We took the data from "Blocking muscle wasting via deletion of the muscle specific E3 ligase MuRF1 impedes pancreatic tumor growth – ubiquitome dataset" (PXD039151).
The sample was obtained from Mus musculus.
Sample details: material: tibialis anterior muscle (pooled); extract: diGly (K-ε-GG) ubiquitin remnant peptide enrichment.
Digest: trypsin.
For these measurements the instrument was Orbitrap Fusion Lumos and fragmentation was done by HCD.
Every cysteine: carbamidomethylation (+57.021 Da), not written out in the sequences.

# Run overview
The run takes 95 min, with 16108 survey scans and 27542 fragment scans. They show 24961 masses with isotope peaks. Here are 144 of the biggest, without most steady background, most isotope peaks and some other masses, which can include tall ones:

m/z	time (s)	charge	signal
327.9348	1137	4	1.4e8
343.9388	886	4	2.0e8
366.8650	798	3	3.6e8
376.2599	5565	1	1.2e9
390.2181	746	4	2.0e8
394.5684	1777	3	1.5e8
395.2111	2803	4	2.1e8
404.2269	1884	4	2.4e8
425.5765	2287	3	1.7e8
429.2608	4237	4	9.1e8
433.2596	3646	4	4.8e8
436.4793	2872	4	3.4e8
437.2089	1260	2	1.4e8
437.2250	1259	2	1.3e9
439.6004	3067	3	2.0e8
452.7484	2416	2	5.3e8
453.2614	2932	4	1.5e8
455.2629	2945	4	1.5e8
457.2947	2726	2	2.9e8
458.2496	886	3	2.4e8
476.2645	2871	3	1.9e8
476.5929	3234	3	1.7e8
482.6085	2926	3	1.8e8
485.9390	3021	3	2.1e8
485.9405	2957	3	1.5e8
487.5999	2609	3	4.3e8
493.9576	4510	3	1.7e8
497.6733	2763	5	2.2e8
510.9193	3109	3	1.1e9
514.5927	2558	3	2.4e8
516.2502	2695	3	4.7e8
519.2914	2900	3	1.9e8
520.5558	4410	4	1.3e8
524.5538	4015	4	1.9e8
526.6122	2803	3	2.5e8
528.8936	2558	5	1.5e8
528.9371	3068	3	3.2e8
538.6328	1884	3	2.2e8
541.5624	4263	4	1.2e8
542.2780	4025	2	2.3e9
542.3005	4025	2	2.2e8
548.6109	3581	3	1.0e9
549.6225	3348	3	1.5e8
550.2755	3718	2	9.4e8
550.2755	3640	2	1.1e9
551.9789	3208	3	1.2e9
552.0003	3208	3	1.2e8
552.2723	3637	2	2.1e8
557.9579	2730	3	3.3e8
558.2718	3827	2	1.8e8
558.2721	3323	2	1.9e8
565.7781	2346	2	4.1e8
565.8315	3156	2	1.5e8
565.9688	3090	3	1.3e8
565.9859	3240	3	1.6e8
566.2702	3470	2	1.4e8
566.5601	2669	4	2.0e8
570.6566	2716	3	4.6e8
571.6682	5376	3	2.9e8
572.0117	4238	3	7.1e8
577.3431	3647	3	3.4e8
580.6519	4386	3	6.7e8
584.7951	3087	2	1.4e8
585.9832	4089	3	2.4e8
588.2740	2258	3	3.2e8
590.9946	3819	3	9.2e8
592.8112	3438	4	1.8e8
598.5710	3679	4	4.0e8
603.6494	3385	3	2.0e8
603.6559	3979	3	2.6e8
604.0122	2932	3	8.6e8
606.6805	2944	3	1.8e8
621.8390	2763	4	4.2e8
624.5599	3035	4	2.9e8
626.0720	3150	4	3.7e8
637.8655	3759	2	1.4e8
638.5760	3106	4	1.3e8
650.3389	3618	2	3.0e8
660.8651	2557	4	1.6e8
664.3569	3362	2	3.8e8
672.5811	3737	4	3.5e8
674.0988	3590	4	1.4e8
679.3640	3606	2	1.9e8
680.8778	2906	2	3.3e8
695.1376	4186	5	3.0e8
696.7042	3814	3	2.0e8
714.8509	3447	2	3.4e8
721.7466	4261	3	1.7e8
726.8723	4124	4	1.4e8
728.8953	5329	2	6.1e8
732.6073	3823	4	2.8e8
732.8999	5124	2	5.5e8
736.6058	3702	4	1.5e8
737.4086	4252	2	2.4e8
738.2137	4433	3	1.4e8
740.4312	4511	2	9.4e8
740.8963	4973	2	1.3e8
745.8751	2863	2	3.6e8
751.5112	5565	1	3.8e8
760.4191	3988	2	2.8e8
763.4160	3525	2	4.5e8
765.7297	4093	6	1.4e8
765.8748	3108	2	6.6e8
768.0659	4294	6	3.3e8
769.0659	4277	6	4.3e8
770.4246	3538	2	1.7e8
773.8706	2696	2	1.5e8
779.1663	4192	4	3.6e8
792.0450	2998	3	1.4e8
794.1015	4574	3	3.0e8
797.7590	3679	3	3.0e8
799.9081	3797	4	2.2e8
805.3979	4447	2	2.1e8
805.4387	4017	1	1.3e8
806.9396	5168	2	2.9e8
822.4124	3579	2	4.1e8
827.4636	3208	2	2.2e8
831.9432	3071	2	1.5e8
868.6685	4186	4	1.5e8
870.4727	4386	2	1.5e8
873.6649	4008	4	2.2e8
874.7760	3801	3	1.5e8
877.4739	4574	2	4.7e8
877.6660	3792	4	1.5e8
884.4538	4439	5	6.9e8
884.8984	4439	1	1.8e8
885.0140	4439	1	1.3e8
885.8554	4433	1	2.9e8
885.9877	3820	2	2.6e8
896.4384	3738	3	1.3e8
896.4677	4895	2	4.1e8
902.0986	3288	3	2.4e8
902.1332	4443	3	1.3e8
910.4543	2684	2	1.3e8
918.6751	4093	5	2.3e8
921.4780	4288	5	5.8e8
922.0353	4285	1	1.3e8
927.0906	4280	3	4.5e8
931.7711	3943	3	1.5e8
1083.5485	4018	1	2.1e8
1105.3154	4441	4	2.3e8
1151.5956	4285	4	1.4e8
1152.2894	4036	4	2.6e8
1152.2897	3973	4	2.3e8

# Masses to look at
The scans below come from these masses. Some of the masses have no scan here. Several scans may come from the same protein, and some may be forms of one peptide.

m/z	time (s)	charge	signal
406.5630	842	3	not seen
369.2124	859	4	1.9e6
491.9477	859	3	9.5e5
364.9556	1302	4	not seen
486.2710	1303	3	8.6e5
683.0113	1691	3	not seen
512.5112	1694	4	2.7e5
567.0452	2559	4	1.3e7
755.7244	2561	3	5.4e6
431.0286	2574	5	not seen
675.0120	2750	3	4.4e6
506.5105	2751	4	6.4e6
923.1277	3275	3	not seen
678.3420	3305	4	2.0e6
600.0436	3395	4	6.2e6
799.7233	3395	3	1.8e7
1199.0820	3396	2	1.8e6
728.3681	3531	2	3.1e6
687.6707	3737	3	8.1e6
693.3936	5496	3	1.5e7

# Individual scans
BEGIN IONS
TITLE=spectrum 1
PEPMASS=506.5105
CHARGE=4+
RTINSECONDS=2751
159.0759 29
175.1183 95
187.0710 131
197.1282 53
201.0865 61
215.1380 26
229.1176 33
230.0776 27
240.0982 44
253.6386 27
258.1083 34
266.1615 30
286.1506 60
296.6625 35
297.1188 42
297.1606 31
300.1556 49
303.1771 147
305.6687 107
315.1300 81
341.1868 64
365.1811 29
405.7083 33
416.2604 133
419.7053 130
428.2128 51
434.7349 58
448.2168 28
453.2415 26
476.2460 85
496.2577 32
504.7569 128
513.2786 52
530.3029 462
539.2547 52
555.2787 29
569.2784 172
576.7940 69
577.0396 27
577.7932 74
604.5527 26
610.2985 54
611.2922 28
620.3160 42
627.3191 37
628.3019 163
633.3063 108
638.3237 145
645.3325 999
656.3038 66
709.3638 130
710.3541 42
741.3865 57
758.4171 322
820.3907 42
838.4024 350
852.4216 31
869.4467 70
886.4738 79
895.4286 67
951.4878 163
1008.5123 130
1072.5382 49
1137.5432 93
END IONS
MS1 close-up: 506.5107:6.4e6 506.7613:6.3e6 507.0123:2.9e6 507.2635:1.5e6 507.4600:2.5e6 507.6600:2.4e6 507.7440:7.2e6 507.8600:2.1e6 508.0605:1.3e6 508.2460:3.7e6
Proposed sequence: KHADSVAELGEQIDNLQR (prob. 0.99)
Protein: Myosin-4 (Myh4, Q5SX39) (or a close relative)
Explained peaks:
* 175.12 = y(1) +R
* 303.18 = y(2) +Q
* 416.26 = y(3) +L
* 530.30 = y(4) +N
* 645.33 = y(5) +D
* 758.42 = y(6) +I
* 886.47 = y(7) +Q
* 1072.54 = y(9) +GE
* 266.16 = b(2) +KH
* 539.25 = b(5) +ADS
* 638.32 = b(6) +V
* 709.36 = b(7) +A
* 838.40 = b(8) +E
* 419.71 = b(8)²⁺
* 951.49 = b(9) +L
* 476.25 = b(9)²⁺
* 1008.51 = b(10) +G
* 504.76 = b(10)²⁺
* 1137.54 = b(11) +E
* 569.28 = b(11)²⁺
* 633.31 = b(12)²⁺ +Q
* 286.15 = y(2)-NH3
* 513.28 = y(4)-NH3
* 627.32 = y(5)-H2O
* 628.30 = y(5)-NH3
* 741.39 = y(6)-NH3
* 869.45 = y(7)-NH3
* 434.73 = y(7)-H2O²⁺
* 620.32 = b(6)-H2O
* 820.39 = b(8)-H2O
* 852.42 = b(16)-NH3²⁺
* 159.08 = internal-AD-CO
* 187.07 = internal-AD
* 201.09 = internal-AE
* 229.12 = internal-ID
* 230.08 = internal-DN
* 240.10 = internal-EQ-H2O
* 258.11 = internal-EQ
* 297.12 = internal-GEQ-H2O
* 300.16 = internal-VAE
* 315.13 = internal-GEQ
* 428.21 = internal-LGEQ

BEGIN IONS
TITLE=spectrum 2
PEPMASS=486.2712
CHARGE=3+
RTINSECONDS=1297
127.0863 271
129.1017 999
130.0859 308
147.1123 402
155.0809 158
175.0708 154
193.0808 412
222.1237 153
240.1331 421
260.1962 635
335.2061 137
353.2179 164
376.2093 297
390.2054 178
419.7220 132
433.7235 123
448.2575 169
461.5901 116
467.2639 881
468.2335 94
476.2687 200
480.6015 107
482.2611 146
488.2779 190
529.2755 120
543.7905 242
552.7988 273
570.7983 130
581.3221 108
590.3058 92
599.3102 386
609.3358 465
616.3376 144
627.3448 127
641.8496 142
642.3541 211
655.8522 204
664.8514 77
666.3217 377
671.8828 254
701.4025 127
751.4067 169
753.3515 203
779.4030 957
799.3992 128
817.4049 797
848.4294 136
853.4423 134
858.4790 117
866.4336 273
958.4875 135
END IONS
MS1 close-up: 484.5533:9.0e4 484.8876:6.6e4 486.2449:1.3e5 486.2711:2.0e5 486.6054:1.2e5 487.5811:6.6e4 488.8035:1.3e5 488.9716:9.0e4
Proposed sequence: [Gln->pyro-Glu]-QKLEK[GG]EKSELK (prob. 0.50) or [Gln->pyro-Glu]-QKLEKEK[GG]SELK (prob. 0.45)
Protein: Myosin-4 (Myh4, Q5SX39) (or a close relative)
Explained peaks (top candidate):
* 147.11 = y(1) +K
* 260.20 = y(2) +L
* 476.27 = y(4) +SE
* 488.28 = y(7)²⁺ +K[GG]EK
* 552.80 = y(8)²⁺ +E
* 609.34 = y(9)²⁺ +L
* 240.13 = b(2) +[Gln->pyro-Glu]-QK
* 353.22 = b(3) +L
* 482.26 = b(4) +E
* 853.44 = b(6) +K[GG]E
* 599.31 = b(9)²⁺ +KSE
* 655.85 = b(10)²⁺ +L
* 129.10 = y(1)-H2O
* 130.09 = y(1)-NH3
* 543.79 = y(8)-H2O²⁺
* 222.12 = b(2)-H2O
* 335.21 = b(3)-H2O
* 590.31 = b(9)-H2O²⁺
* 480.60 = precursor-NH3³⁺

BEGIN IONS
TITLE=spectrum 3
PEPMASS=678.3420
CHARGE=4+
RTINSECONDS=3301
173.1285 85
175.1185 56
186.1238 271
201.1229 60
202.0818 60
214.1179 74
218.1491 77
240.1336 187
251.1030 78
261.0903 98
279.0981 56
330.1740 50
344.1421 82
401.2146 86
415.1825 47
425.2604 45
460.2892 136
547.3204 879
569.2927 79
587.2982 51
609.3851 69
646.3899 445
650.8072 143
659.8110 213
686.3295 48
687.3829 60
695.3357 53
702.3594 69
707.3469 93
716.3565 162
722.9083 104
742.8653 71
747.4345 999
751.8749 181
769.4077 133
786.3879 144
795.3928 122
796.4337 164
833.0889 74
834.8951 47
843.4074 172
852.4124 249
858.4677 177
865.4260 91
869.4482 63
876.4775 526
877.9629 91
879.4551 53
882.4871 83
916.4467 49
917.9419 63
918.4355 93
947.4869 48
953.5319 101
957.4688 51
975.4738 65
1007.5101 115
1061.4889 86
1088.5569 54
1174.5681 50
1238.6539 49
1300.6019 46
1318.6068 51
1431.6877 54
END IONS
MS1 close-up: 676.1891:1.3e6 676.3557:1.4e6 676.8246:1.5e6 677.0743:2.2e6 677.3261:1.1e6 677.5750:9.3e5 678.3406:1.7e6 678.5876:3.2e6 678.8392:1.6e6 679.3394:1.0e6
Proposed sequence: EKSELKMEIDDLASNMETVSK[GG]AK (prob. 0.90)
Protein: Myosin-4 (Myh4, Q5SX39)
Explained peaks:
* 218.15 = y(2) +AK
* 460.29 = y(3) +K[GG]
* 547.32 = y(4) +S
* 646.39 = y(5) +V
* 747.43 = y(6) +T
* 876.48 = y(7) +E
* 1007.51 = y(8) +M
* 587.30 = b(5)
* 975.47 = b(8) +KME
* 1088.56 = b(9) +I
* 1318.61 = b(11) +DD
* 659.81 = b(11)²⁺
* 1431.69 = b(12) +L
* 716.36 = b(12)²⁺
* 751.87 = b(13)²⁺ +A
* 795.39 = b(14)²⁺ +S
* 852.41 = b(15)²⁺ +N
* 917.94 = b(16)²⁺ +M
* 201.12 = y(2)-NH3
* 858.47 = y(7)-H2O
* 1174.57 = y(20)-H2O²⁺
* 240.13 = b(2)-H2O
* 569.29 = b(5)-H2O
* 957.47 = b(8)-H2O
* 1300.60 = b(11)-H2O
* 650.81 = b(11)-H2O²⁺
* 707.35 = b(12)-H2O²⁺
* 742.87 = b(13)-H2O²⁺
* 786.39 = b(14)-H2O²⁺
* 843.41 = b(15)-H2O²⁺
* 947.49 = a(8)
* 202.08 = internal-SN
* 261.09 = internal-ME
* 330.17 = internal-SK[GG]
* 344.14 = internal-IDD
* 401.21 = internal-SK[GG]A
* 415.18 = internal-DDLA
* 918.44 = b(16)²⁺ 13C

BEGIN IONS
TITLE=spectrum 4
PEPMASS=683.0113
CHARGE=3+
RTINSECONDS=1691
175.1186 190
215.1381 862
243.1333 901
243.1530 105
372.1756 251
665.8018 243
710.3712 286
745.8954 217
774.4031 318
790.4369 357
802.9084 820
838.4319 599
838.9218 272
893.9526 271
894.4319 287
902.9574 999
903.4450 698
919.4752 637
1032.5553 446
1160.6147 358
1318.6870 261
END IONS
Proposed sequence: LEEAGGATSAQIEMNK[GG]KR (prob. 0.60) or LEEAGGATSAQIEMNKK[GG]R (prob. 0.35)
Protein: Myosin-4 (Myh4, Q5SX39) (or a close relative)
Explained peaks (top candidate):
* 175.12 = y(1) +R
* 790.44 = y(5)
* 919.48 = y(6) +E
* 1032.56 = y(7) +I
* 1160.61 = y(8) +Q
* 1318.69 = y(10) +SA
* 710.37 = y(11)²⁺ +T
* 745.90 = y(12)²⁺ +A
* 774.40 = y(13)²⁺ +G
* 802.91 = y(14)²⁺ +G
* 838.43 = y(15)²⁺ +A
* 902.96 = y(16)²⁺ +E
* 243.13 = b(2) +LE
* 372.18 = b(3) +E
* 893.95 = y(16)-H2O²⁺
* 894.43 = y(16)-NH3²⁺
* 215.14 = a(2)

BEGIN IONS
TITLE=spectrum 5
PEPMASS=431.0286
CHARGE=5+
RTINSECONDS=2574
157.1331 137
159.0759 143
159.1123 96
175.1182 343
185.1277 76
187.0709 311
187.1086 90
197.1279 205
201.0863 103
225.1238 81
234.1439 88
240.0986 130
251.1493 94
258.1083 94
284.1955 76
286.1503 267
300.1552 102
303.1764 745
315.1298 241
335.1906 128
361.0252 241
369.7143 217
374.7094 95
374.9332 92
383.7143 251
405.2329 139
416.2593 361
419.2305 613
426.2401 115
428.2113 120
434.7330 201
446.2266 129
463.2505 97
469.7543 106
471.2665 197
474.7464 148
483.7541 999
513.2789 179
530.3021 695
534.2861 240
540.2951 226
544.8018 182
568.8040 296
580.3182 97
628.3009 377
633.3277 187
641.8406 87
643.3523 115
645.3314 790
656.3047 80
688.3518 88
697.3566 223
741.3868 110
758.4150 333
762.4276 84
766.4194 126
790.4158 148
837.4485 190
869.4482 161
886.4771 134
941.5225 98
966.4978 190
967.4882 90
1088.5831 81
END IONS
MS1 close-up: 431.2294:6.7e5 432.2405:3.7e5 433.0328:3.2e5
Relative to scan 1, this peptide measures about 128.09 Da heavier. Shared peaks include that scan's y(1), y(2), y(3), y(4), y(5), y(6) and y(7). Shifted by that mass, divided by the ion's charge: that scan's b(6) to 766.42 (b(7) here), b(7) to 837.45 (b(8) here), b(8) to 966.50 (b(9) here), b(8)²⁺ to 483.75 (b(9)²⁺ here), b(9)²⁺ to 540.30 (b(10)²⁺ here).
Proposed sequence: KKHADSVAELGEQIDNLQR (prob. 0.99)
Protein: Myosin-4 (Myh4, Q5SX39) (or a close relative)
Explained peaks:
* 175.12 = y(1) +R
* 303.18 = y(2) +Q
* 416.26 = y(3) +L
* 530.30 = y(4) +N
* 645.33 = y(5) +D
* 758.42 = y(6) +I
* 886.48 = y(7) +Q
* 580.32 = b(5)
* 766.42 = b(7) +SV
* 383.71 = b(7)²⁺
* 837.45 = b(8) +A
* 419.23 = b(8)²⁺
* 966.50 = b(9) +E
* 483.75 = b(9)²⁺
* 540.30 = b(10)²⁺ +L
* 568.80 = b(11)²⁺ +G
* 633.33 = b(12)²⁺ +E
* 697.36 = b(13)²⁺ +Q
* 286.15 = y(2)-NH3
* 513.28 = y(4)-NH3
* 628.30 = y(5)-NH3
* 741.39 = y(6)-NH3
* 869.45 = y(7)-NH3
* 434.73 = y(7)-H2O²⁺
* 374.71 = b(7)-H2O²⁺
* 474.75 = b(9)-H2O²⁺
* 688.35 = b(13)-H2O²⁺
* 159.08 = internal-AD-CO
* 159.11 = internal-SV-CO
* 187.07 = internal-AD
* 187.11 = internal-SV
* 201.09 = internal-AE
* 240.10 = internal-EQ-H2O
* 258.11 = internal-EQ
* 300.16 = internal-VAE
* 315.13 = internal-GEQ
* 428.21 = internal-LGEQ
Apparently also in the isolation window: ALVVHIHGGGFVAQTSK, charge 4, m/z 430.99; its peaks: b(2) 185.13, y(2) 234.14, b(3) 284.20, y(3) 335.19, y(4) 463.25, y(5) 534.29

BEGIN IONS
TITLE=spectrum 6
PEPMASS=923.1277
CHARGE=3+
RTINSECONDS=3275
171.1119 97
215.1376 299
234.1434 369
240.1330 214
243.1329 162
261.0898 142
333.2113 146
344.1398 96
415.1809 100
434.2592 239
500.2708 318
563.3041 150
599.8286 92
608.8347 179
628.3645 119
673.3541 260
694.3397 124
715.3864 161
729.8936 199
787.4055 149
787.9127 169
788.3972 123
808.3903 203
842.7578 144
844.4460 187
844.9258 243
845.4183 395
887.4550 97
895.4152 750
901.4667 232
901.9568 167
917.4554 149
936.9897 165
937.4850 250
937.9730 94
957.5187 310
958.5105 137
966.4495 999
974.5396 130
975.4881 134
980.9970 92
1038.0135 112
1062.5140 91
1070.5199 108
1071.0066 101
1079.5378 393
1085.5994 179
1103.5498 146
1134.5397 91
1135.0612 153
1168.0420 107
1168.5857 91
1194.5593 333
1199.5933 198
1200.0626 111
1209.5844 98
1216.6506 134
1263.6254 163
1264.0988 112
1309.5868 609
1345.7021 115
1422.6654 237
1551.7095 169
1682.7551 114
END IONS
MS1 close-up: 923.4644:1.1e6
Proposed sequence: LEKEKSELKMEIDDLASNMETVSK (prob. 0.99)
Protein: Myosin-4 (Myh4, Q5SX39)
Explained peaks:
* 234.14 = y(2) +SK
* 333.21 = y(3) +V
* 434.26 = y(4) +T
* 563.30 = y(5) +E
* 694.34 = y(6) +M
* 808.39 = y(7) +N
* 895.42 = y(8) +S
* 966.45 = y(9) +A
* 1079.54 = y(10) +L
* 1194.56 = y(11) +D
* 1309.59 = y(12) +D
* 1422.67 = y(13) +I
* 1551.71 = y(14) +E
* 1682.76 = y(15) +M
* 1070.52 = y(19)²⁺
* 1134.54 = y(20)²⁺ +K
* 243.13 = b(2) +LE
* 500.27 = b(4) +KE
* 628.36 = b(5) +K
* 715.39 = b(6) +S
* 844.45 = b(7) +E
* 957.52 = b(8) +L
* 1085.60 = b(9) +K
* 1216.65 = b(10) +M
* 608.83 = b(10)²⁺
* 1345.70 = b(11) +E
* 673.35 = b(11)²⁺
* 729.89 = b(12)²⁺ +I
* 787.41 = b(13)²⁺ +D
* 844.93 = b(14)²⁺ +D
* 901.47 = b(15)²⁺ +L
* 936.99 = b(16)²⁺ +A
* 1062.51 = y(10)-NH3
* 599.83 = b(10)-H2O²⁺
* 1209.58 = b(21)-NH3²⁺
* 215.14 = a(2)
* 917.46 = precursor-NH3³⁺
* 261.09 = internal-ME
* 415.18 = internal-DDLA
* 787.91 = b(13)²⁺ 13C
* 937.49 = b(16)²⁺ 13C

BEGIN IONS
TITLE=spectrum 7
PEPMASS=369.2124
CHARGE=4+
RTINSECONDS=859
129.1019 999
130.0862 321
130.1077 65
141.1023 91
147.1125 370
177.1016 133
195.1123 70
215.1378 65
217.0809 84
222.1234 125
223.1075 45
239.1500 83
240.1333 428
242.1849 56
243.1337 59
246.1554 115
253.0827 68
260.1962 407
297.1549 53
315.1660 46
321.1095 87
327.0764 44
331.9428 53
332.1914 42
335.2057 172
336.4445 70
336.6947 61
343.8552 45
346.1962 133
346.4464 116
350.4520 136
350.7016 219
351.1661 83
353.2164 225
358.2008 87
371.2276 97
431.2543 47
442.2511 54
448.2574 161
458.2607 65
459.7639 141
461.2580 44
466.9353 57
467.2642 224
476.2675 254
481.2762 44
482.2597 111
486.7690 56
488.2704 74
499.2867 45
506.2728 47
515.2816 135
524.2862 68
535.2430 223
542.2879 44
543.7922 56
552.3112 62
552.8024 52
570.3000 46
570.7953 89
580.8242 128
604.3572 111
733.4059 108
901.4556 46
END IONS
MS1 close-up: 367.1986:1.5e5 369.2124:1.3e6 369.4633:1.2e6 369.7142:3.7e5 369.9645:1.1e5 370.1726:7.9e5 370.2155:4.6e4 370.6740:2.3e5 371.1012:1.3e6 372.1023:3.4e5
Proposed sequence: QKLEK[GG]EKSELK (prob. 0.90) or QKLEKEK[GG]SELK (prob. 0.05)
Protein: Myosin-4 (Myh4, Q5SX39) (or a close relative)
Explained peaks (top candidate):
* 147.11 = y(1) +K
* 260.20 = y(2) +L
* 476.27 = y(4) +SE
* 604.36 = y(5) +K
* 733.41 = y(6) +E
* 488.27 = y(7)²⁺ +K[GG]
* 552.80 = y(8)²⁺ +E
* 499.29 = b(4)
* 129.10 = y(1)-H2O
* 130.09 = y(1)-NH3
* 242.18 = y(2)-H2O
* 371.23 = y(3)-H2O
* 458.26 = y(4)-H2O
* 358.20 = y(6)-H2O²⁺
* 543.79 = y(8)-H2O²⁺
* 239.15 = b(2)-H2O
* 240.13 = b(2)-NH3
* 353.22 = b(3)-NH3
* 481.28 = b(4)-H2O
* 482.26 = b(4)-NH3

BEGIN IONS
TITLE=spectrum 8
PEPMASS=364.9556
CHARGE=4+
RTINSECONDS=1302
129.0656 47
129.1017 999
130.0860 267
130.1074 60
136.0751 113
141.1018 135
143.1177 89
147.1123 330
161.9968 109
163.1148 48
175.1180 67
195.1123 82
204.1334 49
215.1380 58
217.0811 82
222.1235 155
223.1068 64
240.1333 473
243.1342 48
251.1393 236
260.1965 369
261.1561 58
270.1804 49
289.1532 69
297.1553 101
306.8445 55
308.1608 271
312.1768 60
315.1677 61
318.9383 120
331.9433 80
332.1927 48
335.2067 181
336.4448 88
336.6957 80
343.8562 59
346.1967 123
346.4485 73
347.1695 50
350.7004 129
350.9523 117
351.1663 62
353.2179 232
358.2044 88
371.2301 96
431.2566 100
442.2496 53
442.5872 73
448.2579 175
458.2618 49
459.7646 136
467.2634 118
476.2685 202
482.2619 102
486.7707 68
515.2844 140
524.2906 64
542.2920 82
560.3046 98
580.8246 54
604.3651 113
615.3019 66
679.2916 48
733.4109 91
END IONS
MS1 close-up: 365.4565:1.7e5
Compared with scan 7, this peptide measures about 17.03 Da lighter. The peaks in common include scan 7's y(1), y(2), y(4), y(5) and y(6). Shifted by that mass: scan 7's b(4) to 482.26.
Proposed sequence: [Gln->pyro-Glu]-QKLEK[GG]EKSELK (prob. 0.90) or [Gln->pyro-Glu]-QKLEKEK[GG]SELK (prob. 0.05)
Protein: Myosin-4 (Myh4, Q5SX39) (or a close relative)
Explained peaks (top candidate):
* 147.11 = y(1) +K
* 260.20 = y(2) +L
* 476.27 = y(4) +SE
* 604.37 = y(5) +K
* 733.41 = y(6) +E
* 240.13 = b(2) +[Gln->pyro-Glu]-QK
* 353.22 = b(3) +L
* 482.26 = b(4) +E
* 129.10 = y(1)-H2O
* 130.09 = y(1)-NH3
* 371.23 = y(3)-H2O
* 458.26 = y(4)-H2O
* 358.20 = y(6)-H2O²⁺
* 222.12 = b(2)-H2O
* 223.11 = b(2)-NH3
* 335.21 = b(3)-H2O

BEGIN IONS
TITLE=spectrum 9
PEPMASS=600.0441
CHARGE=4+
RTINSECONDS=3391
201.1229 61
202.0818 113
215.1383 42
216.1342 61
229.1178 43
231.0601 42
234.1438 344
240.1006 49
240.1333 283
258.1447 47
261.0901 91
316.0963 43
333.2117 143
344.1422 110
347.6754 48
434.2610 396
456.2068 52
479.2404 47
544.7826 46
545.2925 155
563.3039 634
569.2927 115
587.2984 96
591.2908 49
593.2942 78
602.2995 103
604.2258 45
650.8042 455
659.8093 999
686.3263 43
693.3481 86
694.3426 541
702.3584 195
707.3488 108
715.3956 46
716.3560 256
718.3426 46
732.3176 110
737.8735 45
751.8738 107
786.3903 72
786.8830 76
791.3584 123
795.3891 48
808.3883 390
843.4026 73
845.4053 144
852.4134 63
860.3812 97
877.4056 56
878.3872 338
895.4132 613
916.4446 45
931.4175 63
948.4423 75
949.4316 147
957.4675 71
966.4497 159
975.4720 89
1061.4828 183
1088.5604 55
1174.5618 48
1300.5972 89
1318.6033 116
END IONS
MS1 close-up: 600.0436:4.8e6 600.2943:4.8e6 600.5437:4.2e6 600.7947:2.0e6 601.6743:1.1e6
Compared with scan 6, the neutral mass is about 370.21 Da lighter. The peaks in common include scan 6's y(2), y(3), y(4), y(5), y(6), y(7), y(8) and y(9). Shifted by that mass, divided by the ion's charge: that scan's b(5) to 258.14 (b(2) here), b(8) to 587.30 (b(5) here), b(9) to 715.40 (b(6) here), b(11) to 975.47 (b(8) here), b(12)²⁺ to 544.78 (b(9)²⁺ here).
Proposed sequence: EKSELKMEIDDLASNMETVSK (prob. 0.99)
Protein: Myosin-4 (Myh4, Q5SX39)
Explained peaks:
* 234.14 = y(2) +SK
* 333.21 = y(3) +V
* 434.26 = y(4) +T
* 563.30 = y(5) +E
* 694.34 = y(6) +M
* 347.68 = y(6)²⁺
* 808.39 = y(7) +N
* 895.41 = y(8) +S
* 966.45 = y(9) +A
* 258.14 = b(2) +EK
* 587.30 = b(5) +SEL
* 715.40 = b(6) +K
* 975.47 = b(8) +ME
* 1088.56 = b(9) +I
* 544.78 = b(9)²⁺
* 602.30 = b(10)²⁺ +D
* 1318.60 = b(11) +D
* 659.81 = b(11)²⁺
* 716.36 = b(12)²⁺ +L
* 751.87 = b(13)²⁺ +A
* 795.39 = b(14)²⁺ +S
* 852.41 = b(15)²⁺ +N
* 216.13 = y(2)-H2O
* 545.29 = y(5)-H2O
* 791.36 = y(7)-NH3
* 877.41 = y(8)-H2O
* 878.39 = y(8)-NH3
* 948.44 = y(9)-H2O
* 949.43 = y(9)-NH3
* 240.13 = b(2)-H2O
* 456.21 = b(4)-H2O
* 569.29 = b(5)-H2O
* 957.47 = b(8)-H2O
* 479.24 = b(8)-H2O²⁺
* 593.29 = b(10)-H2O²⁺
* 1300.60 = b(11)-H2O
* 650.80 = b(11)-H2O²⁺
* 707.35 = b(12)-H2O²⁺
* 786.39 = b(14)-H2O²⁺
* 786.88 = b(14)-NH3²⁺
* 843.40 = b(15)-H2O²⁺
* 201.12 = internal-TV
* 202.08 = internal-SN
* 229.12 = internal-ID
* 231.06 = internal-DD
* 261.09 = internal-ME
* 344.14 = internal-IDD

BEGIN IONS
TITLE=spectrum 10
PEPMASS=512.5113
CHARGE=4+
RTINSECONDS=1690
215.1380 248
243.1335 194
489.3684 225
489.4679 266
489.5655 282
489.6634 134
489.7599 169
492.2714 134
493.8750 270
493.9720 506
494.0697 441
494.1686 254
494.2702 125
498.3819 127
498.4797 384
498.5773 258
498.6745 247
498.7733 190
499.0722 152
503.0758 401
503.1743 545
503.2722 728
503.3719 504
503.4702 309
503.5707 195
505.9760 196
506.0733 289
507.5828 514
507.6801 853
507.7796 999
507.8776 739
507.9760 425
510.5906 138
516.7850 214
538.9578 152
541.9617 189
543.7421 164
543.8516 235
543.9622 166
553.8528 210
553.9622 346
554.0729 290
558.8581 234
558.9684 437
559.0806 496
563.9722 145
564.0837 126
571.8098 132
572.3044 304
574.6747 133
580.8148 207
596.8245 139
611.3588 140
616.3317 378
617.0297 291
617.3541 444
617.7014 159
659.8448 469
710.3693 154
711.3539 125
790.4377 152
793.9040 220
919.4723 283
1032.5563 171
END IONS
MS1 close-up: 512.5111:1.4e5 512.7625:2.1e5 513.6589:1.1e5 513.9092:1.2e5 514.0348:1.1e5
Proposed sequence: LEEAGGATSAQIEMNKK[GG]R (prob. 0.50) or LEEAGGATSAQIEMNK[GG]KR (prob. 0.40)
Protein: Myosin-4 (Myh4, Q5SX39) (or a close relative)
Explained peaks (top candidate):
* 790.44 = y(5)
* 919.47 = y(6) +E
* 1032.56 = y(7) +I
* 516.79 = y(7)²⁺
* 580.81 = y(8)²⁺ +Q
* 616.33 = y(9)²⁺ +A
* 659.84 = y(10)²⁺ +S
* 710.37 = y(11)²⁺ +T
* 243.13 = b(2) +LE
* 507.78 = y(7)-H2O²⁺
* 571.81 = y(8)-H2O²⁺
* 572.30 = y(8)-NH3²⁺
* 793.90 = y(14)-H2O²⁺
* 215.14 = a(2)

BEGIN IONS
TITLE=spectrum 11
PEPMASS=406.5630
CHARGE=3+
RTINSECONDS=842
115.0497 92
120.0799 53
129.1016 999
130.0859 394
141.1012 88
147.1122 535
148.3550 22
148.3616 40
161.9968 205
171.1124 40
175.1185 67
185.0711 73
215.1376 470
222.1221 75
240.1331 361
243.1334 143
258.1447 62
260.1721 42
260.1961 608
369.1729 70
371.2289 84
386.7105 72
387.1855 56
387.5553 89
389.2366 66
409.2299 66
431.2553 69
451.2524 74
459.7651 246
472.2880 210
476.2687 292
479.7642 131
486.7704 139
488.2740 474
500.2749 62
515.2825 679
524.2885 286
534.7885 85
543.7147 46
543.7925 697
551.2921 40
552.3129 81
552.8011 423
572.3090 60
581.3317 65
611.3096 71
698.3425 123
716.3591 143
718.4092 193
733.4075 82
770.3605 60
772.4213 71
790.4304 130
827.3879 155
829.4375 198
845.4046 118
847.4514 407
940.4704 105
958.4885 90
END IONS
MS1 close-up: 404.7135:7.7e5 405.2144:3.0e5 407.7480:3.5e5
Relative to scan 7, the neutral mass is about 256.15 Da lighter. Recurring here: scan 7's y(1), y(2), y(4), y(7)²⁺ and y(8)²⁺. Shifted by that mass: that scan's b(4) to 243.13 (b(2) here).
Proposed sequence: LEKEK[GG]SELK (prob. 0.99)
Protein: Myosin-4 (Myh4, Q5SX39) (or a close relative)
Explained peaks:
* 147.11 = y(1) +K
* 260.20 = y(2) +L
* 389.24 = y(3) +E
* 476.27 = y(4) +S
* 718.41 = y(5) +K[GG]
* 847.45 = y(6) +E
* 488.27 = y(7)²⁺ +K
* 552.80 = y(8)²⁺ +E
* 243.13 = b(2) +LE
* 371.23 = b(3) +K
* 500.27 = b(4) +E
* 829.44 = b(6) +K[GG]S
* 958.49 = b(7) +E
* 129.10 = y(1)-H2O
* 130.09 = y(1)-NH3
* 479.76 = y(7)-NH3²⁺
* 543.79 = y(8)-H2O²⁺
* 940.47 = b(7)-H2O
* 215.14 = a(2)
* 240.13 = internal-EK-H2O
* 258.14 = internal-EK
* 369.17 = internal-EKE-H2O
* 387.19 = internal-EKE

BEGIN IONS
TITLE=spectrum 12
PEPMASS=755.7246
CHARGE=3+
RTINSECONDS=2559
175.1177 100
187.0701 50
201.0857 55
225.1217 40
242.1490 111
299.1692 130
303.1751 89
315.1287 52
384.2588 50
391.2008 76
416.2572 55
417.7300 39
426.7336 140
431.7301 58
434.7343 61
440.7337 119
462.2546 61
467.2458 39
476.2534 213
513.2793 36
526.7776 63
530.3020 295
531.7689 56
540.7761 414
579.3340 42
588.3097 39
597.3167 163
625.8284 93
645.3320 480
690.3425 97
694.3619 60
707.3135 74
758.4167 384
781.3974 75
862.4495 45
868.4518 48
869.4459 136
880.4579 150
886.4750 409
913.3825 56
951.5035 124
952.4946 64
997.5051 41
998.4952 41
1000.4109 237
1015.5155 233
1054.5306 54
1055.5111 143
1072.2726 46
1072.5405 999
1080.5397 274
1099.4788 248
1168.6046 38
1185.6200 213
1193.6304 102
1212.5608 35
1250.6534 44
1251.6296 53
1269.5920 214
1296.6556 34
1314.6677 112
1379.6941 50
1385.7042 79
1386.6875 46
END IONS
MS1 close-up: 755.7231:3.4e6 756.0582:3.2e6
Relative to scan 5, the neutral mass is about 114.05 Da heavier. Shared peaks include scan 5's y(1), y(2), y(3), y(4), y(5), y(6) and y(7). Moved by the same mass, divided by the ion's charge: that scan's b(5) to 694.36, b(7) to 880.46, b(7)²⁺ to 440.73, b(8) to 951.50, b(8)²⁺ to 476.25.
Proposed sequence: KK[GG]HADSVAELGEQIDNLQR (prob. 0.98)
Protein: Myosin-4 (Myh4, Q5SX39) (or a close relative)
Explained peaks:
* 175.12 = y(1) +R
* 303.18 = y(2) +Q
* 416.26 = y(3) +L
* 530.30 = y(4) +N
* 645.33 = y(5) +D
* 758.42 = y(6) +I
* 886.48 = y(7) +Q
* 1015.52 = y(8) +E
* 1072.54 = y(9) +G
* 1185.62 = y(10) +L
* 1314.67 = y(11) +E
* 1385.70 = y(12) +A
* 579.33 = b(4)
* 694.36 = b(5) +D
* 781.40 = b(6) +S
* 391.20 = b(6)²⁺
* 880.46 = b(7) +V
* 440.73 = b(7)²⁺
* 951.50 = b(8) +A
* 476.25 = b(8)²⁺
* 1080.54 = b(9) +E
* 540.78 = b(9)²⁺
* 1193.63 = b(10) +L
* 597.32 = b(10)²⁺
* 1250.65 = b(11) +G
* 625.83 = b(11)²⁺
* 1379.69 = b(12) +E
* 690.34 = b(12)²⁺
* 513.28 = y(4)-NH3
* 868.45 = y(7)-H2O
* 869.45 = y(7)-NH3
* 434.73 = y(7)-H2O²⁺
* 997.51 = y(8)-H2O
* 998.50 = y(8)-NH3
* 1054.53 = y(9)-H2O
* 1055.51 = y(9)-NH3
* 1168.60 = y(10)-NH3
* 1296.66 = y(11)-H2O
* 862.45 = b(7)-H2O
* 431.73 = b(7)-H2O²⁺
* 467.25 = b(8)-H2O²⁺
* 531.77 = b(9)-H2O²⁺
* 588.31 = b(10)-H2O²⁺
* 187.07 = internal-AD
* 201.09 = internal-AE
* 242.15 = internal-QI
* 315.13 = internal-GEQ

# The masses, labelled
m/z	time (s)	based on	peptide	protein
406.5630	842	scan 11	LEKEK[GG]SELK	Myh4 (or a close relative)
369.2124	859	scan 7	QKLEK[GG]EKSELK (site uncertain)	Myh4 (or a close relative)
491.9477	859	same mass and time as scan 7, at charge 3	QKLEK[GG]EKSELK (site uncertain)	Myh4 (or a close relative)
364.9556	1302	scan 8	[Gln->pyro-Glu]-QKLEK[GG]EKSELK (site uncertain)	Myh4 (or a close relative)
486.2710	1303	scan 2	[Gln->pyro-Glu]-QKLEK[GG]EKSELK (site uncertain)	Myh4 (or a close relative)
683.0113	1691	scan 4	LEEAGGATSAQIEMNK[GG]KR (site uncertain)	Myh4 (or a close relative)
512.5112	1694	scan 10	LEEAGGATSAQIEMNKK[GG]R (site uncertain)	Myh4 (or a close relative)
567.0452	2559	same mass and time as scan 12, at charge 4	KK[GG]HADSVAELGEQIDNLQR	Myh4 (or a close relative)
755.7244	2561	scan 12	KK[GG]HADSVAELGEQIDNLQR	Myh4 (or a close relative)
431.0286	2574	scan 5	KKHADSVAELGEQIDNLQR	Myh4 (or a close relative)
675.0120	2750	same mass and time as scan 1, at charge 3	KHADSVAELGEQIDNLQR	Myh4 (or a close relative)
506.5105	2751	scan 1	KHADSVAELGEQIDNLQR	Myh4 (or a close relative)
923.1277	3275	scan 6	LEKEKSELKMEIDDLASNMETVSK	Myh4
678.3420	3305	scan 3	EKSELKMEIDDLASNMETVSK[GG]AK	Myh4
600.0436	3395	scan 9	EKSELKMEIDDLASNMETVSK	Myh4
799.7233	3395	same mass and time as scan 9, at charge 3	EKSELKMEIDDLASNMETVSK	Myh4
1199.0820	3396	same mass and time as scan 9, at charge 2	EKSELKMEIDDLASNMETVSK	Myh4
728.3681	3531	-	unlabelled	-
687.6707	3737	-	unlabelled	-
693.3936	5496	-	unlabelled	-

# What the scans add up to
- Scans 1, 2, 3, 4, 5, 6, 7, 8, 9, 10, 11 and 12: 8 peptides of Myosin-4 (Myh4, Q5SX39). These scans cover residues 1154-1171, 1198-1216 and 1219-1246 of its 1939 residues. 5 of the peptides could also come from a close relative.